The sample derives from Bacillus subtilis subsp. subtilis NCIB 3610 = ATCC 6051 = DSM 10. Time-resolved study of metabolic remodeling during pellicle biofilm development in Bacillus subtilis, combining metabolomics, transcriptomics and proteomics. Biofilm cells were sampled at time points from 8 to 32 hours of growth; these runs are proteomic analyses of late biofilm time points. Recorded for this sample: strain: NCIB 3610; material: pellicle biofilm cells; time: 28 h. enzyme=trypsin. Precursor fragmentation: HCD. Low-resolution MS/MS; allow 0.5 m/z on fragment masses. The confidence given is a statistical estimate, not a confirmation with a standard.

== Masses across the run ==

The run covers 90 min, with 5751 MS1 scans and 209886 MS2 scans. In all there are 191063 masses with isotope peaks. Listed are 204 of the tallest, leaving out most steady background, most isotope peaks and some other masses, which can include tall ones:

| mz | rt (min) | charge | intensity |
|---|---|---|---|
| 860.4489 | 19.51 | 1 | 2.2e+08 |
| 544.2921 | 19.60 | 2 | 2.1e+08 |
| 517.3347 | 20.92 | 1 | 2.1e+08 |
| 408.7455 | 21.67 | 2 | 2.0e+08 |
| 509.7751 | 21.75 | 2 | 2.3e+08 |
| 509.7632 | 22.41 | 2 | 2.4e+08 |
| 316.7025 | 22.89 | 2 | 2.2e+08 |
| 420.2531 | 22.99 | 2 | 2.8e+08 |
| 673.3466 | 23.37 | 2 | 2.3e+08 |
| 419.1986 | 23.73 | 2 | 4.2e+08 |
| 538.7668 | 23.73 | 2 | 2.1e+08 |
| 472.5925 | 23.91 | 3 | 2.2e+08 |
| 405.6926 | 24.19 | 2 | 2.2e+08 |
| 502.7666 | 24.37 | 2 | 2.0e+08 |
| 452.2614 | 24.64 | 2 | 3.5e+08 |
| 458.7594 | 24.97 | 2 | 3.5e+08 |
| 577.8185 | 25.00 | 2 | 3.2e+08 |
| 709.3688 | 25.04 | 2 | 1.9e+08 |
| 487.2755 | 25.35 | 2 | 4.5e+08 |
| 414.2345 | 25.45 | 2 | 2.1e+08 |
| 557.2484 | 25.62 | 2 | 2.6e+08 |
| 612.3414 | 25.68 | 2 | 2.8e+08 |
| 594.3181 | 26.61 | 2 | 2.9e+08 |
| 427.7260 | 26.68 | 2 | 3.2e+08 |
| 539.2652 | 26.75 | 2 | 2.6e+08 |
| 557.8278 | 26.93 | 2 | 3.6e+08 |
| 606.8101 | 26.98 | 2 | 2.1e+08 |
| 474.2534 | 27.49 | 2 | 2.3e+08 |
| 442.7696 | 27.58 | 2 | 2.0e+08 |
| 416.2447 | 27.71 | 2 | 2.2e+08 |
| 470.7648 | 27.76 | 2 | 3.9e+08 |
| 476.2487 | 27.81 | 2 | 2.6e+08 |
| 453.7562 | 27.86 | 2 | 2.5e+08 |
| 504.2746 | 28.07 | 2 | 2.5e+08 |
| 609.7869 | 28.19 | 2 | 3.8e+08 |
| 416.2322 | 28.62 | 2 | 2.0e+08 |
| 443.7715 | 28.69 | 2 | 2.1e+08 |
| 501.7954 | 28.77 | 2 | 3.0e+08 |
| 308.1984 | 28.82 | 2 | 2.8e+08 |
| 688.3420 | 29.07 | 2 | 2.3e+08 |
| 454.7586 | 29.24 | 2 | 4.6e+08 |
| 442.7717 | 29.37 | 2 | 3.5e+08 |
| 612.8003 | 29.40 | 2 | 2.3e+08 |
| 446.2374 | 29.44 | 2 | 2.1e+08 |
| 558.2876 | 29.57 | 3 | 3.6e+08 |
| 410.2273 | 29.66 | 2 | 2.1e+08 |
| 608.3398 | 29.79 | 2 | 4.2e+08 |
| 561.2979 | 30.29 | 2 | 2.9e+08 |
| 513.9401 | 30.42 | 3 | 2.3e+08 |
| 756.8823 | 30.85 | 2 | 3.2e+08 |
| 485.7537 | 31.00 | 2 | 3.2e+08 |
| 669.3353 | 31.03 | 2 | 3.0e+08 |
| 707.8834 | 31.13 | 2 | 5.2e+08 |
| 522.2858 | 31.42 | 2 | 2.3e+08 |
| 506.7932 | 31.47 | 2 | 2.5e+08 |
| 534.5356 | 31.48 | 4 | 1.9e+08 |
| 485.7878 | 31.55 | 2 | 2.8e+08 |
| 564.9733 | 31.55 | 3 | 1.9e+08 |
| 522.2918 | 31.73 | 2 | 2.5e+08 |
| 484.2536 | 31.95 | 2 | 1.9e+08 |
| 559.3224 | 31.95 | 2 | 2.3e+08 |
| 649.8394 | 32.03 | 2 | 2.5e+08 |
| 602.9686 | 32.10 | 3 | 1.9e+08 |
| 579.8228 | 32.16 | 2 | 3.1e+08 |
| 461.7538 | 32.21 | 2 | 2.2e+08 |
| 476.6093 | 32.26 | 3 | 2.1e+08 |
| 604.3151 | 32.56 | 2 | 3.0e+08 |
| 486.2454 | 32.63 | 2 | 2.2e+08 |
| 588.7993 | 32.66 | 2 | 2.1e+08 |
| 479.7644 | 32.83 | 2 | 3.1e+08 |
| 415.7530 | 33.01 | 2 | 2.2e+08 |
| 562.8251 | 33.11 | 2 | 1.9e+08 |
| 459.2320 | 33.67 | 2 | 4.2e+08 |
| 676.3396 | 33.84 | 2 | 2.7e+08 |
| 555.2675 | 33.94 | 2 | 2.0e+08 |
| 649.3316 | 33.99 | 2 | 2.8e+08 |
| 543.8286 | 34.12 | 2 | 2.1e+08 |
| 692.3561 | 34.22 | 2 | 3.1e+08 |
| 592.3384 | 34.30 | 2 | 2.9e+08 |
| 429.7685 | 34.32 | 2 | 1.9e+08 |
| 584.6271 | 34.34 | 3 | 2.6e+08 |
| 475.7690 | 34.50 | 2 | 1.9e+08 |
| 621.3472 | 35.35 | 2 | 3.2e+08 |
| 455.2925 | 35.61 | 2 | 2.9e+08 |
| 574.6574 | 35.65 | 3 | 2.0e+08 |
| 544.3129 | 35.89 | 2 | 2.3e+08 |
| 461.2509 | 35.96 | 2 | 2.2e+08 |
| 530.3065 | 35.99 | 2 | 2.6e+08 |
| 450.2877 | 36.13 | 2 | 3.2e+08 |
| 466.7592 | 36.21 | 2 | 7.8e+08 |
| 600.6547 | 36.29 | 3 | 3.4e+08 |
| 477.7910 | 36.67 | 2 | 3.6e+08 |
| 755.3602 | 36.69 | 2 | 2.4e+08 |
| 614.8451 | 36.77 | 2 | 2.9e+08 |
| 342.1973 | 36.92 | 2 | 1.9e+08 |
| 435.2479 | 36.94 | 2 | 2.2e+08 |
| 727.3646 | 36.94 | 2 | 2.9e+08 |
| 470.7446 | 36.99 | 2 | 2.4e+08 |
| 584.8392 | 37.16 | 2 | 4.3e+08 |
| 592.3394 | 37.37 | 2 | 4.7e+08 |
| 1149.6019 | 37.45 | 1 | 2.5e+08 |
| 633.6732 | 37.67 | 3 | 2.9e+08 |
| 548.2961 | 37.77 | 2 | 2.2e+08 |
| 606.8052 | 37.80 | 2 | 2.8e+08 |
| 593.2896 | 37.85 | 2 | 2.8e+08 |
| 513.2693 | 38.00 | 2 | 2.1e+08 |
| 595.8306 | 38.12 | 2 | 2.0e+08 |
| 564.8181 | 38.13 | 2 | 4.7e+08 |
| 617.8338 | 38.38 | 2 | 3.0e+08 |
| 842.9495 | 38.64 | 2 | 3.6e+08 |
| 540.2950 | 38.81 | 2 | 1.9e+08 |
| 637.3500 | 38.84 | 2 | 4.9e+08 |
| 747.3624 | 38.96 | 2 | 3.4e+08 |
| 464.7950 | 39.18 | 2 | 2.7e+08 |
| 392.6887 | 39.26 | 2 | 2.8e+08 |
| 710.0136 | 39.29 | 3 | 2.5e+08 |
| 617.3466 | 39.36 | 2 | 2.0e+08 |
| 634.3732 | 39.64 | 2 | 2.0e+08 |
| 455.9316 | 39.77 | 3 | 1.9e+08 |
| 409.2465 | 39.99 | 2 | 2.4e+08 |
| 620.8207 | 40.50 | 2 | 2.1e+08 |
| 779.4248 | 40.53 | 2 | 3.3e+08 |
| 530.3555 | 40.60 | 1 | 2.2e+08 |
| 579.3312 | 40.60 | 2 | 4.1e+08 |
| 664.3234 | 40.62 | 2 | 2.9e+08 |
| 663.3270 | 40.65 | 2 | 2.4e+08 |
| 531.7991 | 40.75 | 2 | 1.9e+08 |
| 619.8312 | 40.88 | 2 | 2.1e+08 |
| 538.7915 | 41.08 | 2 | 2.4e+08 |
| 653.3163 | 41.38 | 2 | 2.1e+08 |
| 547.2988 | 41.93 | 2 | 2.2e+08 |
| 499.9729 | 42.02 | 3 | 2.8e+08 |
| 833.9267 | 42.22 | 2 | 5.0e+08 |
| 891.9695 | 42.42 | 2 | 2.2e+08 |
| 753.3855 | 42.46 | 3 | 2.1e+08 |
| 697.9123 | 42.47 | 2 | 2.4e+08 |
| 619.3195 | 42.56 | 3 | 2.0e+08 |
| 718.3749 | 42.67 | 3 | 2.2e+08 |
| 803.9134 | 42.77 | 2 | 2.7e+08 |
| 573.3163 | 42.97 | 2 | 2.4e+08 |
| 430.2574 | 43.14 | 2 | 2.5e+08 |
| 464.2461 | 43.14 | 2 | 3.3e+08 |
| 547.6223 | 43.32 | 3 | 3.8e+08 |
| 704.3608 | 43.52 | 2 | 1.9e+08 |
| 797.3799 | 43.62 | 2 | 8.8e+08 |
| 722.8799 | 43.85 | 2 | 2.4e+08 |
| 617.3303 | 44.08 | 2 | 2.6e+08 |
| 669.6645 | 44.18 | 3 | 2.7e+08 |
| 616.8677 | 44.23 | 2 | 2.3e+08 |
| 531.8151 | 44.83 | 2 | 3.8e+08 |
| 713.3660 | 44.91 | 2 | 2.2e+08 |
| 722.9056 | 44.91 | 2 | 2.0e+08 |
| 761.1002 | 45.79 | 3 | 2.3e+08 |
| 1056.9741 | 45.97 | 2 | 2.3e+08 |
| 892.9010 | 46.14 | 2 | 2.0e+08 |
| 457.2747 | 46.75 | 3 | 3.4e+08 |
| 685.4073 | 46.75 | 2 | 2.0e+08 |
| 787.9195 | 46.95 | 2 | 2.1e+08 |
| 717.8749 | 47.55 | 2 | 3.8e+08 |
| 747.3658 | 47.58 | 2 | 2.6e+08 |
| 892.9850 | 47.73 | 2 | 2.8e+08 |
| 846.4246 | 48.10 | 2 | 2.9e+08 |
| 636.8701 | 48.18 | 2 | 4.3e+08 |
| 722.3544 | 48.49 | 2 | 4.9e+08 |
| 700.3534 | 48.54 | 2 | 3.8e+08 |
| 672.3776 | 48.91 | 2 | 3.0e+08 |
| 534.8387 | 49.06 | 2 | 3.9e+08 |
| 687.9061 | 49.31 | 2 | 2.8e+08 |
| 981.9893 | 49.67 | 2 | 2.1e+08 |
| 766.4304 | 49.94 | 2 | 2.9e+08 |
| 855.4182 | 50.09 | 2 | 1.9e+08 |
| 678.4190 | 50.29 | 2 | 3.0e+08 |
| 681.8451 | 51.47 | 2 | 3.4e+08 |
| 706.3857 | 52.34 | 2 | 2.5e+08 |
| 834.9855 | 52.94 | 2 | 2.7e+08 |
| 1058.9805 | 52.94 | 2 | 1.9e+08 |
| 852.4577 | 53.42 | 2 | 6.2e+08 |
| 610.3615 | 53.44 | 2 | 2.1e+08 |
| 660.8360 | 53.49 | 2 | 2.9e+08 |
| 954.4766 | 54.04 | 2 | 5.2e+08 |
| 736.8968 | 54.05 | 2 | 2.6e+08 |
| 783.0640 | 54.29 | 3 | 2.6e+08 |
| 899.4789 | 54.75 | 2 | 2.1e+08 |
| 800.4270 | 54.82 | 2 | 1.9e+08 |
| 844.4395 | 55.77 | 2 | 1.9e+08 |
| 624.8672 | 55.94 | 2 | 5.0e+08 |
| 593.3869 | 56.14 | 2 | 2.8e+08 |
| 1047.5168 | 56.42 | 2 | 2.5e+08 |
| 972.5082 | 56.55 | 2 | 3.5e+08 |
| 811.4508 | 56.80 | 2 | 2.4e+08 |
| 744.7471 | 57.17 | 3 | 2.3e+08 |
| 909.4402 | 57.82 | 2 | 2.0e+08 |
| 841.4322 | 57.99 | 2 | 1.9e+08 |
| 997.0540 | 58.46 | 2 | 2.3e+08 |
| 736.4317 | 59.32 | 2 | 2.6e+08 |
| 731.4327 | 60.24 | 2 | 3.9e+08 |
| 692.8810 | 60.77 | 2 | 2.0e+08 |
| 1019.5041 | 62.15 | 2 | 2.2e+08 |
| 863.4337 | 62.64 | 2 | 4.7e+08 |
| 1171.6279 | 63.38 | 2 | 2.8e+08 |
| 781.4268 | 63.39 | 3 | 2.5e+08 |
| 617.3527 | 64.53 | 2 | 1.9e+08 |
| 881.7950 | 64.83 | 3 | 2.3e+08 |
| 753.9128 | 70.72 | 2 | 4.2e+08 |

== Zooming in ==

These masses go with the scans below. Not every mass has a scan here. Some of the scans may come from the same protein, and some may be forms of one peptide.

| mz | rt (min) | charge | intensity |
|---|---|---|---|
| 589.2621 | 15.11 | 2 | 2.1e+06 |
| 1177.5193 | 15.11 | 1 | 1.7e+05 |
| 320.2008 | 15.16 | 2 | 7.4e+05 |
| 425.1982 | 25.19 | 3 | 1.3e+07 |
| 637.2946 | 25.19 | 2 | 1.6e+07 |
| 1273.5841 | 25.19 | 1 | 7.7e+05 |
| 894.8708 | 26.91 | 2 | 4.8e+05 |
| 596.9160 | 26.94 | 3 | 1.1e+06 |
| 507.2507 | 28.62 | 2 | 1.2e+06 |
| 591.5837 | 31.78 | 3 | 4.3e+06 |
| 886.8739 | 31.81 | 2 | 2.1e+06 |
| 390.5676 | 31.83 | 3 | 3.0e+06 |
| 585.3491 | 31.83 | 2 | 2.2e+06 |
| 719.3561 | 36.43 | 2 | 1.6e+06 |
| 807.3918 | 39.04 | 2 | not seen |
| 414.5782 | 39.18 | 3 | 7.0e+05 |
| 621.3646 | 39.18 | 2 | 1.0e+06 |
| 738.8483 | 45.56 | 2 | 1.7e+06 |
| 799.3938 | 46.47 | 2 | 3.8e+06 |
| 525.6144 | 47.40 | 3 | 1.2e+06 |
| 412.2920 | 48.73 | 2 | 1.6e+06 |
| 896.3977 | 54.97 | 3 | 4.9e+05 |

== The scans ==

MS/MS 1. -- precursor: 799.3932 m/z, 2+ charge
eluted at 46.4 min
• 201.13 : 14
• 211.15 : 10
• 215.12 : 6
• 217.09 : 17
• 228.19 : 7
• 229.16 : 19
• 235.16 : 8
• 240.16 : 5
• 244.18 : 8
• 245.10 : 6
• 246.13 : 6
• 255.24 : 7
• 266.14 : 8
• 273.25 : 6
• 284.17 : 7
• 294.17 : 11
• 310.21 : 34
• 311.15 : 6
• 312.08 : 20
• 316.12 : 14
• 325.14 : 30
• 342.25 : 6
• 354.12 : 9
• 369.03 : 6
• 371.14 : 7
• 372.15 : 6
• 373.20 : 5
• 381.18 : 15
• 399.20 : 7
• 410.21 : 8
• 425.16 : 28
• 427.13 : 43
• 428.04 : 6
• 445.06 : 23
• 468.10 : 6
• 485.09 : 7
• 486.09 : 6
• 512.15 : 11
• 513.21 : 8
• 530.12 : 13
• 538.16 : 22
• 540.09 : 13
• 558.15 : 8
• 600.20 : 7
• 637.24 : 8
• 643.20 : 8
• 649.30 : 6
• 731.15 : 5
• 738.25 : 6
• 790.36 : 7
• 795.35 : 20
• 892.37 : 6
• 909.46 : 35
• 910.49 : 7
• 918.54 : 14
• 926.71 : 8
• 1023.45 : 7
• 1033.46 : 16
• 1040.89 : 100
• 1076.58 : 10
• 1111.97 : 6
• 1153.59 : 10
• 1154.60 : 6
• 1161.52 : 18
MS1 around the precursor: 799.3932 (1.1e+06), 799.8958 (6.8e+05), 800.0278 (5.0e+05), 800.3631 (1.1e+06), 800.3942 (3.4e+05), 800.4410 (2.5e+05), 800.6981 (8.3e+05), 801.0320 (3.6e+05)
Peaks accounted for: y2 +YK (310.21), y3 +D (425.16), y4 +I (538.16), y5 +V (637.24), y6 +T (738.25), y7 +G (795.35), y8 +N (909.46), y10 +IM (1153.59), b2 +ES (217.09), b4 +LD (445.06), b5 +I (558.15), y8-NH3 (892.37), y9-NH3 (1023.45), b3-H2O (312.08), b4-H2O (427.13), p-H2O^2+ (790.36), b4-H2O isotope (428.04), y8 isotope (910.49), y10 isotope (1154.60)
First choice: ESLDIMNGTVIDYK - very strong, 99%

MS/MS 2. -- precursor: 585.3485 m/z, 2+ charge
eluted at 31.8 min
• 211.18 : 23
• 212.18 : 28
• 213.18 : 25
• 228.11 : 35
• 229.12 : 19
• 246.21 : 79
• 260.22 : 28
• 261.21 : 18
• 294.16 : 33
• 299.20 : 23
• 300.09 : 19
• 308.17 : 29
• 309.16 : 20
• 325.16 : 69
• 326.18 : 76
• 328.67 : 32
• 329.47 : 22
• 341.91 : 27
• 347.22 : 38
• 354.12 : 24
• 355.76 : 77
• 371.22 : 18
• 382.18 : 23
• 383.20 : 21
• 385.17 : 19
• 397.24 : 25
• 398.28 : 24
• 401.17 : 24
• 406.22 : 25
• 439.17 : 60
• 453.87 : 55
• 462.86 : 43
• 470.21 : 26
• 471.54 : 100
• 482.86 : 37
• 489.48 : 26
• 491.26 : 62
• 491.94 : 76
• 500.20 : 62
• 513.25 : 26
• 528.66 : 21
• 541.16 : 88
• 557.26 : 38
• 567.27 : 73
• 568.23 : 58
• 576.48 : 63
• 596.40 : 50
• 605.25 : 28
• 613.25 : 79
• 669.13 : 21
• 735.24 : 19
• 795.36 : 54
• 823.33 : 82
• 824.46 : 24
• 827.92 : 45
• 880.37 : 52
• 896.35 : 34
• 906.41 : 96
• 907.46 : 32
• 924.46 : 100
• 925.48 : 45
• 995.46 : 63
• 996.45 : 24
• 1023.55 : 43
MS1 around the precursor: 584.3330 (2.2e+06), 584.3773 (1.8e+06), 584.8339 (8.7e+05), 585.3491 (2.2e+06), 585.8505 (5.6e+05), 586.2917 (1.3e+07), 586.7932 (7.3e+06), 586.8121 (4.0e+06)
Peaks accounted for: y2 +VK (246.21), y3 +T (347.22), y5 +PL (557.26), y8^2+ +RDL (471.54), b3 +IDR (385.17), b4 +D (500.20), b5 +L (613.25), b7 +PL (823.33), b8 +T (924.46), b9 +V (1023.55), y2-H2O (228.11), b2-H2O (211.18), b8-H2O (906.41), p-H2O^2+ (576.48), b7 isotope (824.46), b8-H2O isotope (907.46), b8 isotope (925.48)
First choice: IDRDLPLTVK - very strong, 99%

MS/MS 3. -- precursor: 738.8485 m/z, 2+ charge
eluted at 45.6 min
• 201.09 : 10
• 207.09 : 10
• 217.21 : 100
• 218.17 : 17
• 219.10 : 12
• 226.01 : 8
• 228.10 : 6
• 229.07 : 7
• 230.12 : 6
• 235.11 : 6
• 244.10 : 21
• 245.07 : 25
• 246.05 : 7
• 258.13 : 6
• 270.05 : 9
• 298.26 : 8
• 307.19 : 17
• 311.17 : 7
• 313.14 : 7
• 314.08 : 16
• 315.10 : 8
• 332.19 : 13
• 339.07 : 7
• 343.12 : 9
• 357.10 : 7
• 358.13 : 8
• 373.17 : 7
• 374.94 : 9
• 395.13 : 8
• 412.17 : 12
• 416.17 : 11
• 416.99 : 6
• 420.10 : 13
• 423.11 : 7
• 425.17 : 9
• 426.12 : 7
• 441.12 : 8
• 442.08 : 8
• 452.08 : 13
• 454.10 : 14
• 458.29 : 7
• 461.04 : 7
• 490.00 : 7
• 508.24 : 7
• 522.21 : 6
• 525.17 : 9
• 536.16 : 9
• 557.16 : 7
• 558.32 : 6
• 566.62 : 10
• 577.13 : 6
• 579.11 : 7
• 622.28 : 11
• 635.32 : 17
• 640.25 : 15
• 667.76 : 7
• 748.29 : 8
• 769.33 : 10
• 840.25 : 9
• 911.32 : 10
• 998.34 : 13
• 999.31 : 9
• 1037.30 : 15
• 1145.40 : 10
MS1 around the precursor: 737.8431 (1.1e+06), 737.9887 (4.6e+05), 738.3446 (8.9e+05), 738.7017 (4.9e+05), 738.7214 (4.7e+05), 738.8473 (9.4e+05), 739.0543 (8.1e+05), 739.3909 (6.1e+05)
Peaks accounted for: y2 +C(+57.02)K (307.19), y3 +I (420.10), y5 +GY (640.25), y6 +E (769.33), y7 +A (840.25), y8 +A (911.32), y9 +S (998.34), y10 +F (1145.40), b2 +MI (245.07), b3 +S (332.19), y5-H2O (622.28), b3-H2O (314.08), b4-H2O (461.04), a2 (217.21), y9 isotope (999.31)
First choice: MISFSAAEGYIC(+57.02)K - very strong, 99%

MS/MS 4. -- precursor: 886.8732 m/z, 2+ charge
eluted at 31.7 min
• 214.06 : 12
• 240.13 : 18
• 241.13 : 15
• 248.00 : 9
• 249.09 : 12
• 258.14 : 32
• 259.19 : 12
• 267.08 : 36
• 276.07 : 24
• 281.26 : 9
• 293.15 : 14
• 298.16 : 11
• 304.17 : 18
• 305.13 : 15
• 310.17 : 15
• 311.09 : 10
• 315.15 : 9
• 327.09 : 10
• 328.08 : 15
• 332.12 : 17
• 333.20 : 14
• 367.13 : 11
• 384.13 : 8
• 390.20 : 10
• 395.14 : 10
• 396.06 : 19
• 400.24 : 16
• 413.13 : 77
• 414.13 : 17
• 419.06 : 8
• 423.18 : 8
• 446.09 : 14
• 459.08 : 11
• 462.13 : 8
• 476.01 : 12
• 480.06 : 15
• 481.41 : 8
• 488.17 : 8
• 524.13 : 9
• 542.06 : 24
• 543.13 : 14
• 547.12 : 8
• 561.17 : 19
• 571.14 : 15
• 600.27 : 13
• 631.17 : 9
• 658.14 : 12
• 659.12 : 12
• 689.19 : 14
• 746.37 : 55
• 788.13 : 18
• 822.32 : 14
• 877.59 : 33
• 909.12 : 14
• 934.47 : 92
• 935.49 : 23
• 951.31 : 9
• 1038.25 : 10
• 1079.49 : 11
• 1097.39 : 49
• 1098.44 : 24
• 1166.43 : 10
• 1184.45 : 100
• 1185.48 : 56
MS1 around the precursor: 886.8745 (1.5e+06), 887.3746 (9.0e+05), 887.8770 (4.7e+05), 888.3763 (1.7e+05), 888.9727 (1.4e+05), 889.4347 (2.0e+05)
Peaks accounted for: y2 +EK (276.07), y3 +H (413.13), y4 +E (542.06), y5 +F (689.19), y6 +G (746.37), y8 +GM (934.47), y9 +Y (1097.39), y10 +S (1184.45), b4 (332.12), b5 +S (419.06), b6 +G (476.01), y3-H2O (395.14), y3-NH3 (396.06), y4-H2O (524.13), y10-H2O (1166.43), b7-H2O (571.14), b8-H2O (658.14), a4 (304.17), a7 (561.17), y3 isotope (414.13), y8 isotope (935.49), y9 isotope (1098.44), y10 isotope (1185.48)
First choice: GGGC(+57.02)SGLSYGMGFEHEK - very strong, 99%

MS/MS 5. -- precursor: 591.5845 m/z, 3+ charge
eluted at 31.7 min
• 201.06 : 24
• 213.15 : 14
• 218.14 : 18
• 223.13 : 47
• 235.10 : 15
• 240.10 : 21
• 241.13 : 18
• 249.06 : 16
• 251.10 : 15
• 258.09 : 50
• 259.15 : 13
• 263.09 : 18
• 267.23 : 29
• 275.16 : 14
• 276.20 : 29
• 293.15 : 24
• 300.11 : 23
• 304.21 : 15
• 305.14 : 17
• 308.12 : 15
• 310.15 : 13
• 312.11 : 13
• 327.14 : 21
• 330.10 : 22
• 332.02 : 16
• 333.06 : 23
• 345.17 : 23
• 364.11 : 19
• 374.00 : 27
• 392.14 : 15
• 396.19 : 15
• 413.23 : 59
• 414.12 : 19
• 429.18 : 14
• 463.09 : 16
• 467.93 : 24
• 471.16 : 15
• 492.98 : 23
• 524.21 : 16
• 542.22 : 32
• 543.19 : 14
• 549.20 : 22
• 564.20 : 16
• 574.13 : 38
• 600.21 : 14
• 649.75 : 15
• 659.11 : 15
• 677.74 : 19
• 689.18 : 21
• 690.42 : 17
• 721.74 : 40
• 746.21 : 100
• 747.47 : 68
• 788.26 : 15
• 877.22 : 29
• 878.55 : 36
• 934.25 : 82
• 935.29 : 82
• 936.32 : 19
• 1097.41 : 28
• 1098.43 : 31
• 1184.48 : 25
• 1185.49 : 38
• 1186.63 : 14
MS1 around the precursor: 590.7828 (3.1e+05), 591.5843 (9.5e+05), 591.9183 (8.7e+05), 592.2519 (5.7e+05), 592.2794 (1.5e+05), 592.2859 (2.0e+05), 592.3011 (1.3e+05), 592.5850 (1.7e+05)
The same neutral mass as scan 4, in a different charge state and at about the same time. Recurring here: that scan's y2, y3, y4, y5, y6, y8, y9 and y10.
Peaks accounted for: y2 +EK (276.20), y3 +H (413.23), y4 +E (542.22), y5 +F (689.18), y5^2+ (345.17), y6 +G (746.21), y7 +M (877.22), y8 +G (934.25), y8^2+ (467.93), y9 +Y (1097.41), y9^2+ (549.20), y10 +S (1184.48), y11^2+ +L (649.75), y12^2+ +G (677.74), y13^2+ +S (721.74), b4 (332.02), y3-NH3 (396.19), y4-H2O (524.21), y3 isotope (414.12), y4 isotope (543.19)
First choice: GGGC(+57.02)SGLSYGMGFEHEK - very strong, 99%

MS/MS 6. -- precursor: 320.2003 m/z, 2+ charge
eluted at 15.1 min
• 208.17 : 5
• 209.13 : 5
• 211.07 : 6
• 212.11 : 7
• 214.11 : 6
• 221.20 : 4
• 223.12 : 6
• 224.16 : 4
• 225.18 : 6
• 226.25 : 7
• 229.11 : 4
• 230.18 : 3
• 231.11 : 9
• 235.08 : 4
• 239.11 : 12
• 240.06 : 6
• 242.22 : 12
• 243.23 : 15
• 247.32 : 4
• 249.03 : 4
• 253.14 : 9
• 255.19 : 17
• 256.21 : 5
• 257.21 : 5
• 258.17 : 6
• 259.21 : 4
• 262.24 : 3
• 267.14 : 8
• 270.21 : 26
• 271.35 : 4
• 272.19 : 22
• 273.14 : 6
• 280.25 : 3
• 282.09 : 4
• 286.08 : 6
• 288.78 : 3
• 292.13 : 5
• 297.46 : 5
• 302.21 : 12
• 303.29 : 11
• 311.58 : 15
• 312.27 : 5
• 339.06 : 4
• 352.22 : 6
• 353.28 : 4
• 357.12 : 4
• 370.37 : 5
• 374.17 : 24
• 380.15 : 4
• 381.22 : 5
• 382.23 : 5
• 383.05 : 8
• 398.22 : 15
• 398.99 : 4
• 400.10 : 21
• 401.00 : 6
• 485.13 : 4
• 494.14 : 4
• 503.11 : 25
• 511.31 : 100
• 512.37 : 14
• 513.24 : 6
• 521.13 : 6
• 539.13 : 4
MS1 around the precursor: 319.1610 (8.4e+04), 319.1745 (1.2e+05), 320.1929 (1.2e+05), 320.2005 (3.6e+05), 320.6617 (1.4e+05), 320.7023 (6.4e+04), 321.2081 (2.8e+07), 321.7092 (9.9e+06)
Peaks accounted for: nothing assigned
First choice: no peptide assigned

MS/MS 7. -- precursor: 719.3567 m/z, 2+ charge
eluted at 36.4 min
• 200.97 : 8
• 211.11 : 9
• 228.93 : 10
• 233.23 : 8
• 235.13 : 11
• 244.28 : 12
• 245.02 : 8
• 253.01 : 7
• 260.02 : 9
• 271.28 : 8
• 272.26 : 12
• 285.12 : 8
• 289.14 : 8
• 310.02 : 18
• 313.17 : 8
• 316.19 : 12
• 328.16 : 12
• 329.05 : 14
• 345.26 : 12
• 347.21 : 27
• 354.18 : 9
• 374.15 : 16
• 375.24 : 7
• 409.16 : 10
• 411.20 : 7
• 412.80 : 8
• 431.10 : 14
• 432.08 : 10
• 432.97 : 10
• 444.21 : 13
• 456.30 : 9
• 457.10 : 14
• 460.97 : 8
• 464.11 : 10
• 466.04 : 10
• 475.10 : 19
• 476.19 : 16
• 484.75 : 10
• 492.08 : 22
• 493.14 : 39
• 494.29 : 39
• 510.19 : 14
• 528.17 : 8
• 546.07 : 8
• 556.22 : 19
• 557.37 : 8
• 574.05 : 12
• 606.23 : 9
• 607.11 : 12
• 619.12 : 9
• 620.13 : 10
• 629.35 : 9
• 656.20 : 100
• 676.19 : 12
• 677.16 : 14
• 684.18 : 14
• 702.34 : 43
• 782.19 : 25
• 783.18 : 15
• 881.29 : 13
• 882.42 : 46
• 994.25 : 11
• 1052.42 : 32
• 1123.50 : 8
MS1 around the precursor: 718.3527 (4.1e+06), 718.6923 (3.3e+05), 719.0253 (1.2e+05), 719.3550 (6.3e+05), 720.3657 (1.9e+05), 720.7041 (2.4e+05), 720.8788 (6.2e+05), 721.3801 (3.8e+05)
Peaks accounted for: y2 +NR (289.14), y5 +SNE (619.12), y6 +Y (782.19), y7 +V (881.29), y8 +I (994.25), b3 +AIM (316.19), b5 +AG (444.21), b7 +IV (656.20), y6 isotope (783.18)
First choice: AIMAGIVYSNENR - strong, 90%

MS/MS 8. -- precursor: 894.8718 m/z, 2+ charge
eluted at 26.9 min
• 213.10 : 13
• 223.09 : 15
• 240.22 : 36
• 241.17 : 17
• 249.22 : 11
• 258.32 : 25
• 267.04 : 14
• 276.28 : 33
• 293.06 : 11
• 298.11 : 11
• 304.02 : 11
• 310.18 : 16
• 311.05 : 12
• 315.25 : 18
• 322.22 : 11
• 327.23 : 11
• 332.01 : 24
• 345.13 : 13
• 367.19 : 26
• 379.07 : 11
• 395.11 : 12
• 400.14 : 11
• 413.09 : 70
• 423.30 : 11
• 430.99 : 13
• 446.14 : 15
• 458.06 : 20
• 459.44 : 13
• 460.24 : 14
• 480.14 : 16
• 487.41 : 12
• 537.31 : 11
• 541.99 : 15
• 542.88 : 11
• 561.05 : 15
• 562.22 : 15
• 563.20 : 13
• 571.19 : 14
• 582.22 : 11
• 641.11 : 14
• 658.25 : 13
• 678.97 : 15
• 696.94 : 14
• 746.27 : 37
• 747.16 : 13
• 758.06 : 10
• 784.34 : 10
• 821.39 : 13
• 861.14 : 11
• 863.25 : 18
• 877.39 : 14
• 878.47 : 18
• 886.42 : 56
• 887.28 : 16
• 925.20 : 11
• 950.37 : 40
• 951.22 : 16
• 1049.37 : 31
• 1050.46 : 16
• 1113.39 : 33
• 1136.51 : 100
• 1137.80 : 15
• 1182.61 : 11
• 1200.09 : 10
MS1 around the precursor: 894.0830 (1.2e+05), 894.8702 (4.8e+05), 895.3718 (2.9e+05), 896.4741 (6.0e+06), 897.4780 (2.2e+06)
Against scan 4, this peptide measures about 16.00 Da heavier. The peaks in common include that scan's b4, y2, y3 and y6. Moved by the same mass: that scan's y8 to 950.37, y9 to 1113.39.
Peaks accounted for: y2 +EK (276.28), y3 +H (413.09), y6 +GFE (746.27), y8 +GM(+15.99) (950.37), y9 +Y (1113.39), b4 (332.01), y3-H2O (395.11), b6-H2O (458.06), b7-H2O (571.19), b8-H2O (658.25), a4 (304.02), y6 isotope (747.16), y8 isotope (951.22)
First choice: GGGC(+57.02)SGLSYGM(+15.99)GFEHEK - very strong, 99%

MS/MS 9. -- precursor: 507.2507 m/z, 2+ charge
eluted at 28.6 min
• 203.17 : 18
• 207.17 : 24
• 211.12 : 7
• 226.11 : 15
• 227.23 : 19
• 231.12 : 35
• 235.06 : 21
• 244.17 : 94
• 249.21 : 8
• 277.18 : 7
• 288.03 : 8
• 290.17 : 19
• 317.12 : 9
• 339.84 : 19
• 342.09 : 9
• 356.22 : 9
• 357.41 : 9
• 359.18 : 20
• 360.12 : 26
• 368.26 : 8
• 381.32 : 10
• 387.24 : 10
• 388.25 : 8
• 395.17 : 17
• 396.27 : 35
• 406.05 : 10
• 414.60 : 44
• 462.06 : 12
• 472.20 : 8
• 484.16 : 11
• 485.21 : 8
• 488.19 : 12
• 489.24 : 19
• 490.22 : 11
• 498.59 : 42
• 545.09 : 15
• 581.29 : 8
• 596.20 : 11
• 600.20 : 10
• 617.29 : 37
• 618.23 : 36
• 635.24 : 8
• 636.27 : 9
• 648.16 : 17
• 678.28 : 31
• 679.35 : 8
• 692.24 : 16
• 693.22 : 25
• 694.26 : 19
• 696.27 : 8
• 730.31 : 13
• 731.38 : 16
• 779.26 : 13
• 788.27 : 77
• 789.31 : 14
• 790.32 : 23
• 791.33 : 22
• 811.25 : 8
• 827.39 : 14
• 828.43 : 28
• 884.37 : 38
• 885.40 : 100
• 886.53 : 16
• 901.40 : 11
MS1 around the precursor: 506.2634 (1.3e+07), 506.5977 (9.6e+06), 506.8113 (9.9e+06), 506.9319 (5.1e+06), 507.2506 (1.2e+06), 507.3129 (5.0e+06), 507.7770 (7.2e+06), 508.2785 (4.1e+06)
Peaks accounted for: y3 +FTK (395.17), y5 +AD (581.29), y6 +P (678.28), y6^2+ (339.84), y7 +T (779.26), b2 +YA (235.06), a2 (207.17), p-H2O^2+ (498.59), y6 isotope (679.35)
First choice: YATPADFTK - strong, 90%

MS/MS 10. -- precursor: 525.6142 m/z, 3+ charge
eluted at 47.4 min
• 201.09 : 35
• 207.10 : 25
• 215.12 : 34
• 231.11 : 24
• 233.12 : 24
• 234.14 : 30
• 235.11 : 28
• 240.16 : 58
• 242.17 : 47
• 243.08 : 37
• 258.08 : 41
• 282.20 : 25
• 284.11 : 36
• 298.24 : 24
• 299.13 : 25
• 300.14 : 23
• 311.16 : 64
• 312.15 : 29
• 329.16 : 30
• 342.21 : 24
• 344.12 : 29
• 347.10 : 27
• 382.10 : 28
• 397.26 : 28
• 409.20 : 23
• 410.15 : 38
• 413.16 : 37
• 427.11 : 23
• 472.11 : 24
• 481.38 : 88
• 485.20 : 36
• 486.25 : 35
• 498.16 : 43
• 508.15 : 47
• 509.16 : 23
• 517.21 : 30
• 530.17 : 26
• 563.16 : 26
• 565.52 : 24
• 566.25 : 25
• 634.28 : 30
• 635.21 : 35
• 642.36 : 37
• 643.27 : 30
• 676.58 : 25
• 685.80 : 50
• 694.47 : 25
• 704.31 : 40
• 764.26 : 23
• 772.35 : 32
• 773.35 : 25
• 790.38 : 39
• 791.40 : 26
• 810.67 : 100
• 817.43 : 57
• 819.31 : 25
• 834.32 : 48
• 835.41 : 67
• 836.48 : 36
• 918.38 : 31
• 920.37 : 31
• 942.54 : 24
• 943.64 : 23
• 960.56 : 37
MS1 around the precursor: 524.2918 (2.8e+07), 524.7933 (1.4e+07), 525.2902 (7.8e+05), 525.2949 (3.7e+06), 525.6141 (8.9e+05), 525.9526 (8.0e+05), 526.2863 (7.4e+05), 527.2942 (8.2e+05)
Peaks accounted for: nothing assigned
First choice: no peptide assigned

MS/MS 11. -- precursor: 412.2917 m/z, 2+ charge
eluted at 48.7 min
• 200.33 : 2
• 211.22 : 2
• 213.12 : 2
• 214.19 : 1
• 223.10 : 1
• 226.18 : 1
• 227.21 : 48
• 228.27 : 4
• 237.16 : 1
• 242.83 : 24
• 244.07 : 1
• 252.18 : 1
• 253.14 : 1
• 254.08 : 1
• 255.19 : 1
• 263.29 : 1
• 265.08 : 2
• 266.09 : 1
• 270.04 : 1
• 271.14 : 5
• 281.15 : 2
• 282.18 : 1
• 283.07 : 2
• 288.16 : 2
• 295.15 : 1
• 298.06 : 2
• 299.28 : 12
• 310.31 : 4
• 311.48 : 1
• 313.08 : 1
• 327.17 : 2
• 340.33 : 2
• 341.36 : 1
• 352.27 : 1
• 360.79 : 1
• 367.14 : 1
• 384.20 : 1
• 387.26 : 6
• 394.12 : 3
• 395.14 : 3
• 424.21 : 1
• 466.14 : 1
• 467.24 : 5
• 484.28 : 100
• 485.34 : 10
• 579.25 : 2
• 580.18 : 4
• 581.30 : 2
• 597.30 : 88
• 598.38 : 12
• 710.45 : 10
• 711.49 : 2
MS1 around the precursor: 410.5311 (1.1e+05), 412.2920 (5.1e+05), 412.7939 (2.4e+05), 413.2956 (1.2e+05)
Peaks accounted for: y2 +LR (288.16), y3 +V (387.26), y4 +P (484.28), y4^2+ (242.83), y5 +L (597.30), y5^2+ (299.28), y6 +I (710.45), b2 +LI (227.21), b3 +L (340.33), y2-NH3 (271.14), y4-NH3 (467.24), y4 isotope (485.34), y5 isotope (598.38), y6 isotope (711.49)
First choice: LILPVLR - very strong, 99%

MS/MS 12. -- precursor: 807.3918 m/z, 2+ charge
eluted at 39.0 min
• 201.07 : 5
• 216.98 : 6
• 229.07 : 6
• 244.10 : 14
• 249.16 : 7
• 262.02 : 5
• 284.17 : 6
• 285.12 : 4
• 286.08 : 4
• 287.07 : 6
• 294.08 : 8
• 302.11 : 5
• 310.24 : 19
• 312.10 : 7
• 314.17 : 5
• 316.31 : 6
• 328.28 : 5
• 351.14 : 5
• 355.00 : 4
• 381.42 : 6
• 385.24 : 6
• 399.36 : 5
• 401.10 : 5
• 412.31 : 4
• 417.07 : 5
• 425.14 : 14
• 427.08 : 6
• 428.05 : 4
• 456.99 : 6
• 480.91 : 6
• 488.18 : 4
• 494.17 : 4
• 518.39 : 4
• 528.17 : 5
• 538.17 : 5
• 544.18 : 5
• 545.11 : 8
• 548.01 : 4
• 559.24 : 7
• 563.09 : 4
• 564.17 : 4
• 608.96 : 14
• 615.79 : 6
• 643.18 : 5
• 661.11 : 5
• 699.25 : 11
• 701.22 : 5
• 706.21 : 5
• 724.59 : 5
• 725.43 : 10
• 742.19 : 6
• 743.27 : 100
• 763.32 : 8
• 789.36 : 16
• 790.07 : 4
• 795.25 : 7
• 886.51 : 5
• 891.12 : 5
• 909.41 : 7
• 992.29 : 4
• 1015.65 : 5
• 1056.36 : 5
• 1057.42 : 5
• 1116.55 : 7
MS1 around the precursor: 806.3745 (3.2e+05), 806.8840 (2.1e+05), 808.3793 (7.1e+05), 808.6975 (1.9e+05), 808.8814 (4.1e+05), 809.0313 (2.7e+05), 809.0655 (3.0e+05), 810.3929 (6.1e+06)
Against scan 1, this peptide measures about 16.00 Da heavier. The peaks in common include scan 1's b2, y2, y3, y4 and y8.
Peaks accounted for: y2 +YK (310.24), y3 +D (425.14), y4 +I (538.17), y8 (909.41), y9 +M(+15.99) (1056.36), y12^2+ +LDI (699.25), y13^2+ +S (743.27), b2 +ES (216.98), b3-H2O (312.10), b4-H2O (427.08), a3 (302.11), a4 (417.07)
First choice: ESLDIM(+15.99)NGTVIDYK - very strong, 99%

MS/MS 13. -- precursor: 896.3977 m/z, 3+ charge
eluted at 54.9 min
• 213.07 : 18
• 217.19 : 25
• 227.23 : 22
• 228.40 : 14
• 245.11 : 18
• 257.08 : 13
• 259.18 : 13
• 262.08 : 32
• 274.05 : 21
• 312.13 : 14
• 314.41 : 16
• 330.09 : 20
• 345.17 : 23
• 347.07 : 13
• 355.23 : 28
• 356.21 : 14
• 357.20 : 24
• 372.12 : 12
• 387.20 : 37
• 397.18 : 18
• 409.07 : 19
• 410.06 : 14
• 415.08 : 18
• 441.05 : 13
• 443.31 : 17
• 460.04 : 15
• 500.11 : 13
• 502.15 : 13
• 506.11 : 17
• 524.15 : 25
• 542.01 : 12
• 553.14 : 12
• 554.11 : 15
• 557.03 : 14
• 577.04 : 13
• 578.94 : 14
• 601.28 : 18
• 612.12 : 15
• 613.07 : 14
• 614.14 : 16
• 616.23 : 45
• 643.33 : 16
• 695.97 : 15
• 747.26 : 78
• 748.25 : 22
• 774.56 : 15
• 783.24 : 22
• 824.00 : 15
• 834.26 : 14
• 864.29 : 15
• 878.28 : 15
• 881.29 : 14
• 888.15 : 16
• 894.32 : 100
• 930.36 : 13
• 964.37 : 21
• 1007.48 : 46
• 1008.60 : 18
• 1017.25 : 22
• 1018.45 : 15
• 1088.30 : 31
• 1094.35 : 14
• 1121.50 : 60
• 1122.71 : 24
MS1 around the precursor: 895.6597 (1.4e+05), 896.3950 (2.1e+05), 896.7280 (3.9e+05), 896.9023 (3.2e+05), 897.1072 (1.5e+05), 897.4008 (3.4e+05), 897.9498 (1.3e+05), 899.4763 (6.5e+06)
Peaks accounted for: y3 +SFR (409.07), y5 +GS (553.14), y6^2+ +C(+57.02) (357.20), y8 +C(+57.02)G (930.36), y9 +S (1017.25), y10 +A (1088.30), y11^2+ +I (601.28), y21^2+ (1094.35), b3 +(-17.03)-QSM (330.09), b5 +LG (500.11), b6 +G (557.03), b7 +G (614.14), y9 isotope (1018.45)
First choice: (-17.03)-QSMLGGGFTIDNPNAIASC(+57.02)GC(+57.02)GSSFR - very strong, 99%

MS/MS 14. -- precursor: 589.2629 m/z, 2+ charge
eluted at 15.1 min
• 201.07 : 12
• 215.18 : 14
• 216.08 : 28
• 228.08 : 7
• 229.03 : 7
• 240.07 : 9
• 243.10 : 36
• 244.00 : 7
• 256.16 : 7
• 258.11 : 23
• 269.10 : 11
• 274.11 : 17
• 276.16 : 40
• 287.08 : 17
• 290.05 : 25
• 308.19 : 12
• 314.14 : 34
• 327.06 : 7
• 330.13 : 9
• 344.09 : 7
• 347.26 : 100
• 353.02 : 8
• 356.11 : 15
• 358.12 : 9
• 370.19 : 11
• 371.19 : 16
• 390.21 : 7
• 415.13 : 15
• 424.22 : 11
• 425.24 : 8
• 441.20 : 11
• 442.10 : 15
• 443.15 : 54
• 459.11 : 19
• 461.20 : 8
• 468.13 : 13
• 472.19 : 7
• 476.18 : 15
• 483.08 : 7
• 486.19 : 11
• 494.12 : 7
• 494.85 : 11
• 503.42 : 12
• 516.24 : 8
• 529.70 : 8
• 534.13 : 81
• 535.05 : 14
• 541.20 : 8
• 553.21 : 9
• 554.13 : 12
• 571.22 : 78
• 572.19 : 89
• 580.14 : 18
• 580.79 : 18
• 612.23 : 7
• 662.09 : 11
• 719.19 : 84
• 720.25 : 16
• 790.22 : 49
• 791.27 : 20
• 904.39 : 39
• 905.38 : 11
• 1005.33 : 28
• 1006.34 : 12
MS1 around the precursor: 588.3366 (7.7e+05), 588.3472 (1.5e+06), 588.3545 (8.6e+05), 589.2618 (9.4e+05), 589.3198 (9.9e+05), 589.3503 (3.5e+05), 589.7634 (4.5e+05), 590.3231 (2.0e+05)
Peaks accounted for: y4 (534.13), y5 +K (662.09), y6 +G (719.19), y7 +A (790.22), y8 +N (904.39), y9 +T (1005.33), y9^2+ (503.42), b3 +TAT (274.11), b5 +NA (459.11), b6 +G (516.24), y9-H2O^2+ (494.12), y10-H2O^2+ (529.70), b3-H2O (256.16), b5-H2O (441.20), b5-NH3 (442.10), b8^2+ or b4-NH3 (371.19), p-H2O^2+ (580.14), y4 isotope (535.05), y6 isotope (720.25), y7 isotope (791.27), y8 isotope (905.38), y9 isotope (1006.34)
First choice: TATNAGKPEEC(+57.02) - very strong, 99%

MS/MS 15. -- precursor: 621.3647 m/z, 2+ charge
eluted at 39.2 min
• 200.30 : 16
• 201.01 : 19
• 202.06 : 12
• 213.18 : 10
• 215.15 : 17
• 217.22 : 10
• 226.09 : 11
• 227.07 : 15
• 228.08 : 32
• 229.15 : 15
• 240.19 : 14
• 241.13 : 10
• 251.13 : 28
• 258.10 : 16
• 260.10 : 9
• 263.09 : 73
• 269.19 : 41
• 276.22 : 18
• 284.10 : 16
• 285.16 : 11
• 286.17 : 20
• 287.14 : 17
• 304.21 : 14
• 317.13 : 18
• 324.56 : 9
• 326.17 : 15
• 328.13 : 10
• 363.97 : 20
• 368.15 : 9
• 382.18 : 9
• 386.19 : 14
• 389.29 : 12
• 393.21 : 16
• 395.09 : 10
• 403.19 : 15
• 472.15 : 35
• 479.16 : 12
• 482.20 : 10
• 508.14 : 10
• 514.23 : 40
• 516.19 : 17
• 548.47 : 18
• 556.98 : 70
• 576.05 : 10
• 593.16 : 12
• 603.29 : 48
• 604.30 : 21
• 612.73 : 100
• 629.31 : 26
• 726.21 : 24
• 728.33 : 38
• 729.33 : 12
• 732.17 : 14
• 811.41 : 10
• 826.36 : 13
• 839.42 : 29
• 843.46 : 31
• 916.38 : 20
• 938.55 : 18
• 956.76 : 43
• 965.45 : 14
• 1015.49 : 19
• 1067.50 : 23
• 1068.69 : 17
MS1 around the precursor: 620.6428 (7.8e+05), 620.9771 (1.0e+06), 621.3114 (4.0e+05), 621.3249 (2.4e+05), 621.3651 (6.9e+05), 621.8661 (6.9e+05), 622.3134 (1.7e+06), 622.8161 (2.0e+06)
Peaks accounted for: y2 +ER (304.21), y3 +V (403.19), y4 +L (516.19), y5 +L (629.31), y6 +V (728.33), y7 +D (843.46), y8 +L (956.76), y9^2+ +R (556.98), b2 +ER (286.17), b4 +LD (514.23), b6 +VL (726.21), b7 +L (839.42), b8 +V (938.55), b9 +E (1067.50), y3-NH3 (386.19), b2-NH3 (269.19), b3-NH3 (382.18), a2 (258.10), p-H2O^2+ (612.73), y6 isotope (729.33), b9 isotope (1068.69)
First choice: ERLDVLLVER - very strong, 99%

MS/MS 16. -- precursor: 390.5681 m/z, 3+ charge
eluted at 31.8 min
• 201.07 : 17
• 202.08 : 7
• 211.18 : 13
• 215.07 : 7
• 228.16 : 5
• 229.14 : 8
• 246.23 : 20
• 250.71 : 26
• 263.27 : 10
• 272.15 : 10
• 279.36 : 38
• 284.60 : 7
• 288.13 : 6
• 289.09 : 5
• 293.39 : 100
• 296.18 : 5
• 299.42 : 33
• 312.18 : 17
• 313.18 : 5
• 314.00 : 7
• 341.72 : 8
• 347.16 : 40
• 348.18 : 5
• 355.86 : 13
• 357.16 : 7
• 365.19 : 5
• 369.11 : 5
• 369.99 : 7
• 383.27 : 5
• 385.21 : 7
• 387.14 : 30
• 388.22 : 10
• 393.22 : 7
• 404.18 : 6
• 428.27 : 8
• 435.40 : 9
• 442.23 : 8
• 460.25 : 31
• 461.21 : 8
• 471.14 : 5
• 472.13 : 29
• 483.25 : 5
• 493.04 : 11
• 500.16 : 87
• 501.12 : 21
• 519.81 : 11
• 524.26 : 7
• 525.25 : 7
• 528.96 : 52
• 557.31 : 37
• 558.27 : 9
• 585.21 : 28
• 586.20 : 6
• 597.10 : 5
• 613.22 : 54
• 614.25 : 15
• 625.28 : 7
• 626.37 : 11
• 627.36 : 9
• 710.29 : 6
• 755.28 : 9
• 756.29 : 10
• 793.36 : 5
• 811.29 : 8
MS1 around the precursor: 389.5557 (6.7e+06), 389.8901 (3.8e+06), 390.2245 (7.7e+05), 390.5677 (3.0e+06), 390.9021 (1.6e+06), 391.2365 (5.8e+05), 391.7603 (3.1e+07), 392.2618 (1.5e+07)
The same neutral mass as scan 2, in a different charge state and at about the same time. Shared peaks include scan 2's b3, b4, b5, y2, y3 and y5.
Peaks accounted for: y2 +VK (246.23), y3 +T (347.16), y4 +L (460.25), y5 +P (557.31), y5^2+ (279.36), y7^2+ +DL (393.22), y9^2+ +DR (528.96), b3 +IDR (385.21), b4 +D (500.16), b4^2+ (250.71), b5 +L (613.22), b6 +P (710.29), b6^2+ (355.86), y2-H2O (228.16), y4-H2O (442.23), y9-H2O^2+ (519.81), a2 (201.07), a3 (357.16), y4 isotope (461.21), b4 isotope (501.12), y5 isotope (558.27), b5 isotope (614.25)
First choice: IDRDLPLTVK - very strong, 99%

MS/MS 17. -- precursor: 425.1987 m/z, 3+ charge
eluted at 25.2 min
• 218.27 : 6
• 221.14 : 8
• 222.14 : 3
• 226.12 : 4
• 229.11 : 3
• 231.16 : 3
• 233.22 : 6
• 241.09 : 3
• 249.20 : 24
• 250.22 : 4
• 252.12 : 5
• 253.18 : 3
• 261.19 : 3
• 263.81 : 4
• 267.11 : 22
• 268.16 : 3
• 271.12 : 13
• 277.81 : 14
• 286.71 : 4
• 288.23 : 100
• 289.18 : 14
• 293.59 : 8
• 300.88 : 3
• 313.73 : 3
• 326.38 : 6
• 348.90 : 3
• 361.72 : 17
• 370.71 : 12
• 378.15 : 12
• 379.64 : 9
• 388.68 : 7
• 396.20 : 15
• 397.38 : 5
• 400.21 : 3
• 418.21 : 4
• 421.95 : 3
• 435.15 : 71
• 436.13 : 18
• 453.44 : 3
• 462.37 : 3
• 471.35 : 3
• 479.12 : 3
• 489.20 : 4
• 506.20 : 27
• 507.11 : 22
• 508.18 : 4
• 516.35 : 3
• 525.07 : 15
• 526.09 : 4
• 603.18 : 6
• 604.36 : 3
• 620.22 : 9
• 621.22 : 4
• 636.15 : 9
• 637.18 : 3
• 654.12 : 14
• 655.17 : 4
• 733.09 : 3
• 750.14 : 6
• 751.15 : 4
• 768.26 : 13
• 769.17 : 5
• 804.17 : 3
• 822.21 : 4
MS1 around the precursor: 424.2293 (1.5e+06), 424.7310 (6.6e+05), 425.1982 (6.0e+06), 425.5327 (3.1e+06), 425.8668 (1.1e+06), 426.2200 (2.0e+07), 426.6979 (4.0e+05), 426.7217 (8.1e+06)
Peaks accounted for: y2 +LR (288.23), y3 +F (435.15), y4 +A (506.20), y5 +N (620.22), b2 +EH (267.11), b3 +E (396.20), b4 +E (525.07), b5 +E (654.12), b6 +N (768.26), y2-NH3 (271.12), y4-NH3 (489.20), b5-H2O (636.15), b3 isotope (397.38), y3 isotope (436.13), b4 isotope (526.09), y5 isotope (621.22), b5-H2O isotope (637.18), b5 isotope (655.17), b6 isotope (769.17)
First choice: EHEEENAFLR - very strong, 99%

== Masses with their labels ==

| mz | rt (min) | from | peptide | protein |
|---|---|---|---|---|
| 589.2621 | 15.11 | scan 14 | TATNAGKPEEC(+57.02) | sufA |
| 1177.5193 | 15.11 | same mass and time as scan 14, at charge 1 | TATNAGKPEEC(+57.02) | sufA |
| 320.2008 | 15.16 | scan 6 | unknown | - |
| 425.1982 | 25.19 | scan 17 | EHEEENAFLR | sufA |
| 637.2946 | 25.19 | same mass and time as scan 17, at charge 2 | EHEEENAFLR | sufA |
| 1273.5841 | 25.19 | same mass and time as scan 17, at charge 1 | EHEEENAFLR | sufA |
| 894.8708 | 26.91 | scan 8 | GGGC(+57.02)SGLSYGM(+15.99)GFEHEK | sufA |
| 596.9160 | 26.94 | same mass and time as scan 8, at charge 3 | GGGC(+57.02)SGLSYGM(+15.99)GFEHEK | sufA |
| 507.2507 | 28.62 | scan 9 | YATPADFTK | yqxC |
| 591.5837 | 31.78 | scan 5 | GGGC(+57.02)SGLSYGMGFEHEK | sufA |
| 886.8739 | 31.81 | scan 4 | GGGC(+57.02)SGLSYGMGFEHEK | sufA |
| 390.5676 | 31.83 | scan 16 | IDRDLPLTVK | yqxC |
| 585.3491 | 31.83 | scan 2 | IDRDLPLTVK | yqxC |
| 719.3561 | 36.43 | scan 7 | AIMAGIVYSNENR | yqxC |
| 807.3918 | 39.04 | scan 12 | ESLDIM(+15.99)NGTVIDYK | sufA |
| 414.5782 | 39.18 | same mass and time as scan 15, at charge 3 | ERLDVLLVER | yqxC |
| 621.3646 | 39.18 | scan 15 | ERLDVLLVER | yqxC |
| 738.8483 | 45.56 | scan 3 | MISFSAAEGYIC(+57.02)K | yqxC |
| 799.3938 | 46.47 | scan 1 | ESLDIMNGTVIDYK | sufA |
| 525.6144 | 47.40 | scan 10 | unknown | - |
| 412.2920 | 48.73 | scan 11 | LILPVLR | yqxC |
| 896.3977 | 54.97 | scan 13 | (-17.03)-QSMLGGGFTIDNPNAIASC(+57.02)GC(+57.02)GSSFR | sufA |

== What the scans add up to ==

- Scans 1, 4, 5, 8, 12, 13, 14 and 17: 5 peptides of Uncharacterized protein SufA (sufA, O32113). These scans cover residues 21-30, 35-51 and 70-120 of its 120 residues.
- Scans 2, 3, 7, 9, 11, 15 and 16: 6 peptides of Putative rRNA methyltransferase YqxC (yqxC, P19672). These scans cover residues 6-15, 27-39, 47-56, 138-146, 163-169 and 212-224 of its 281 residues.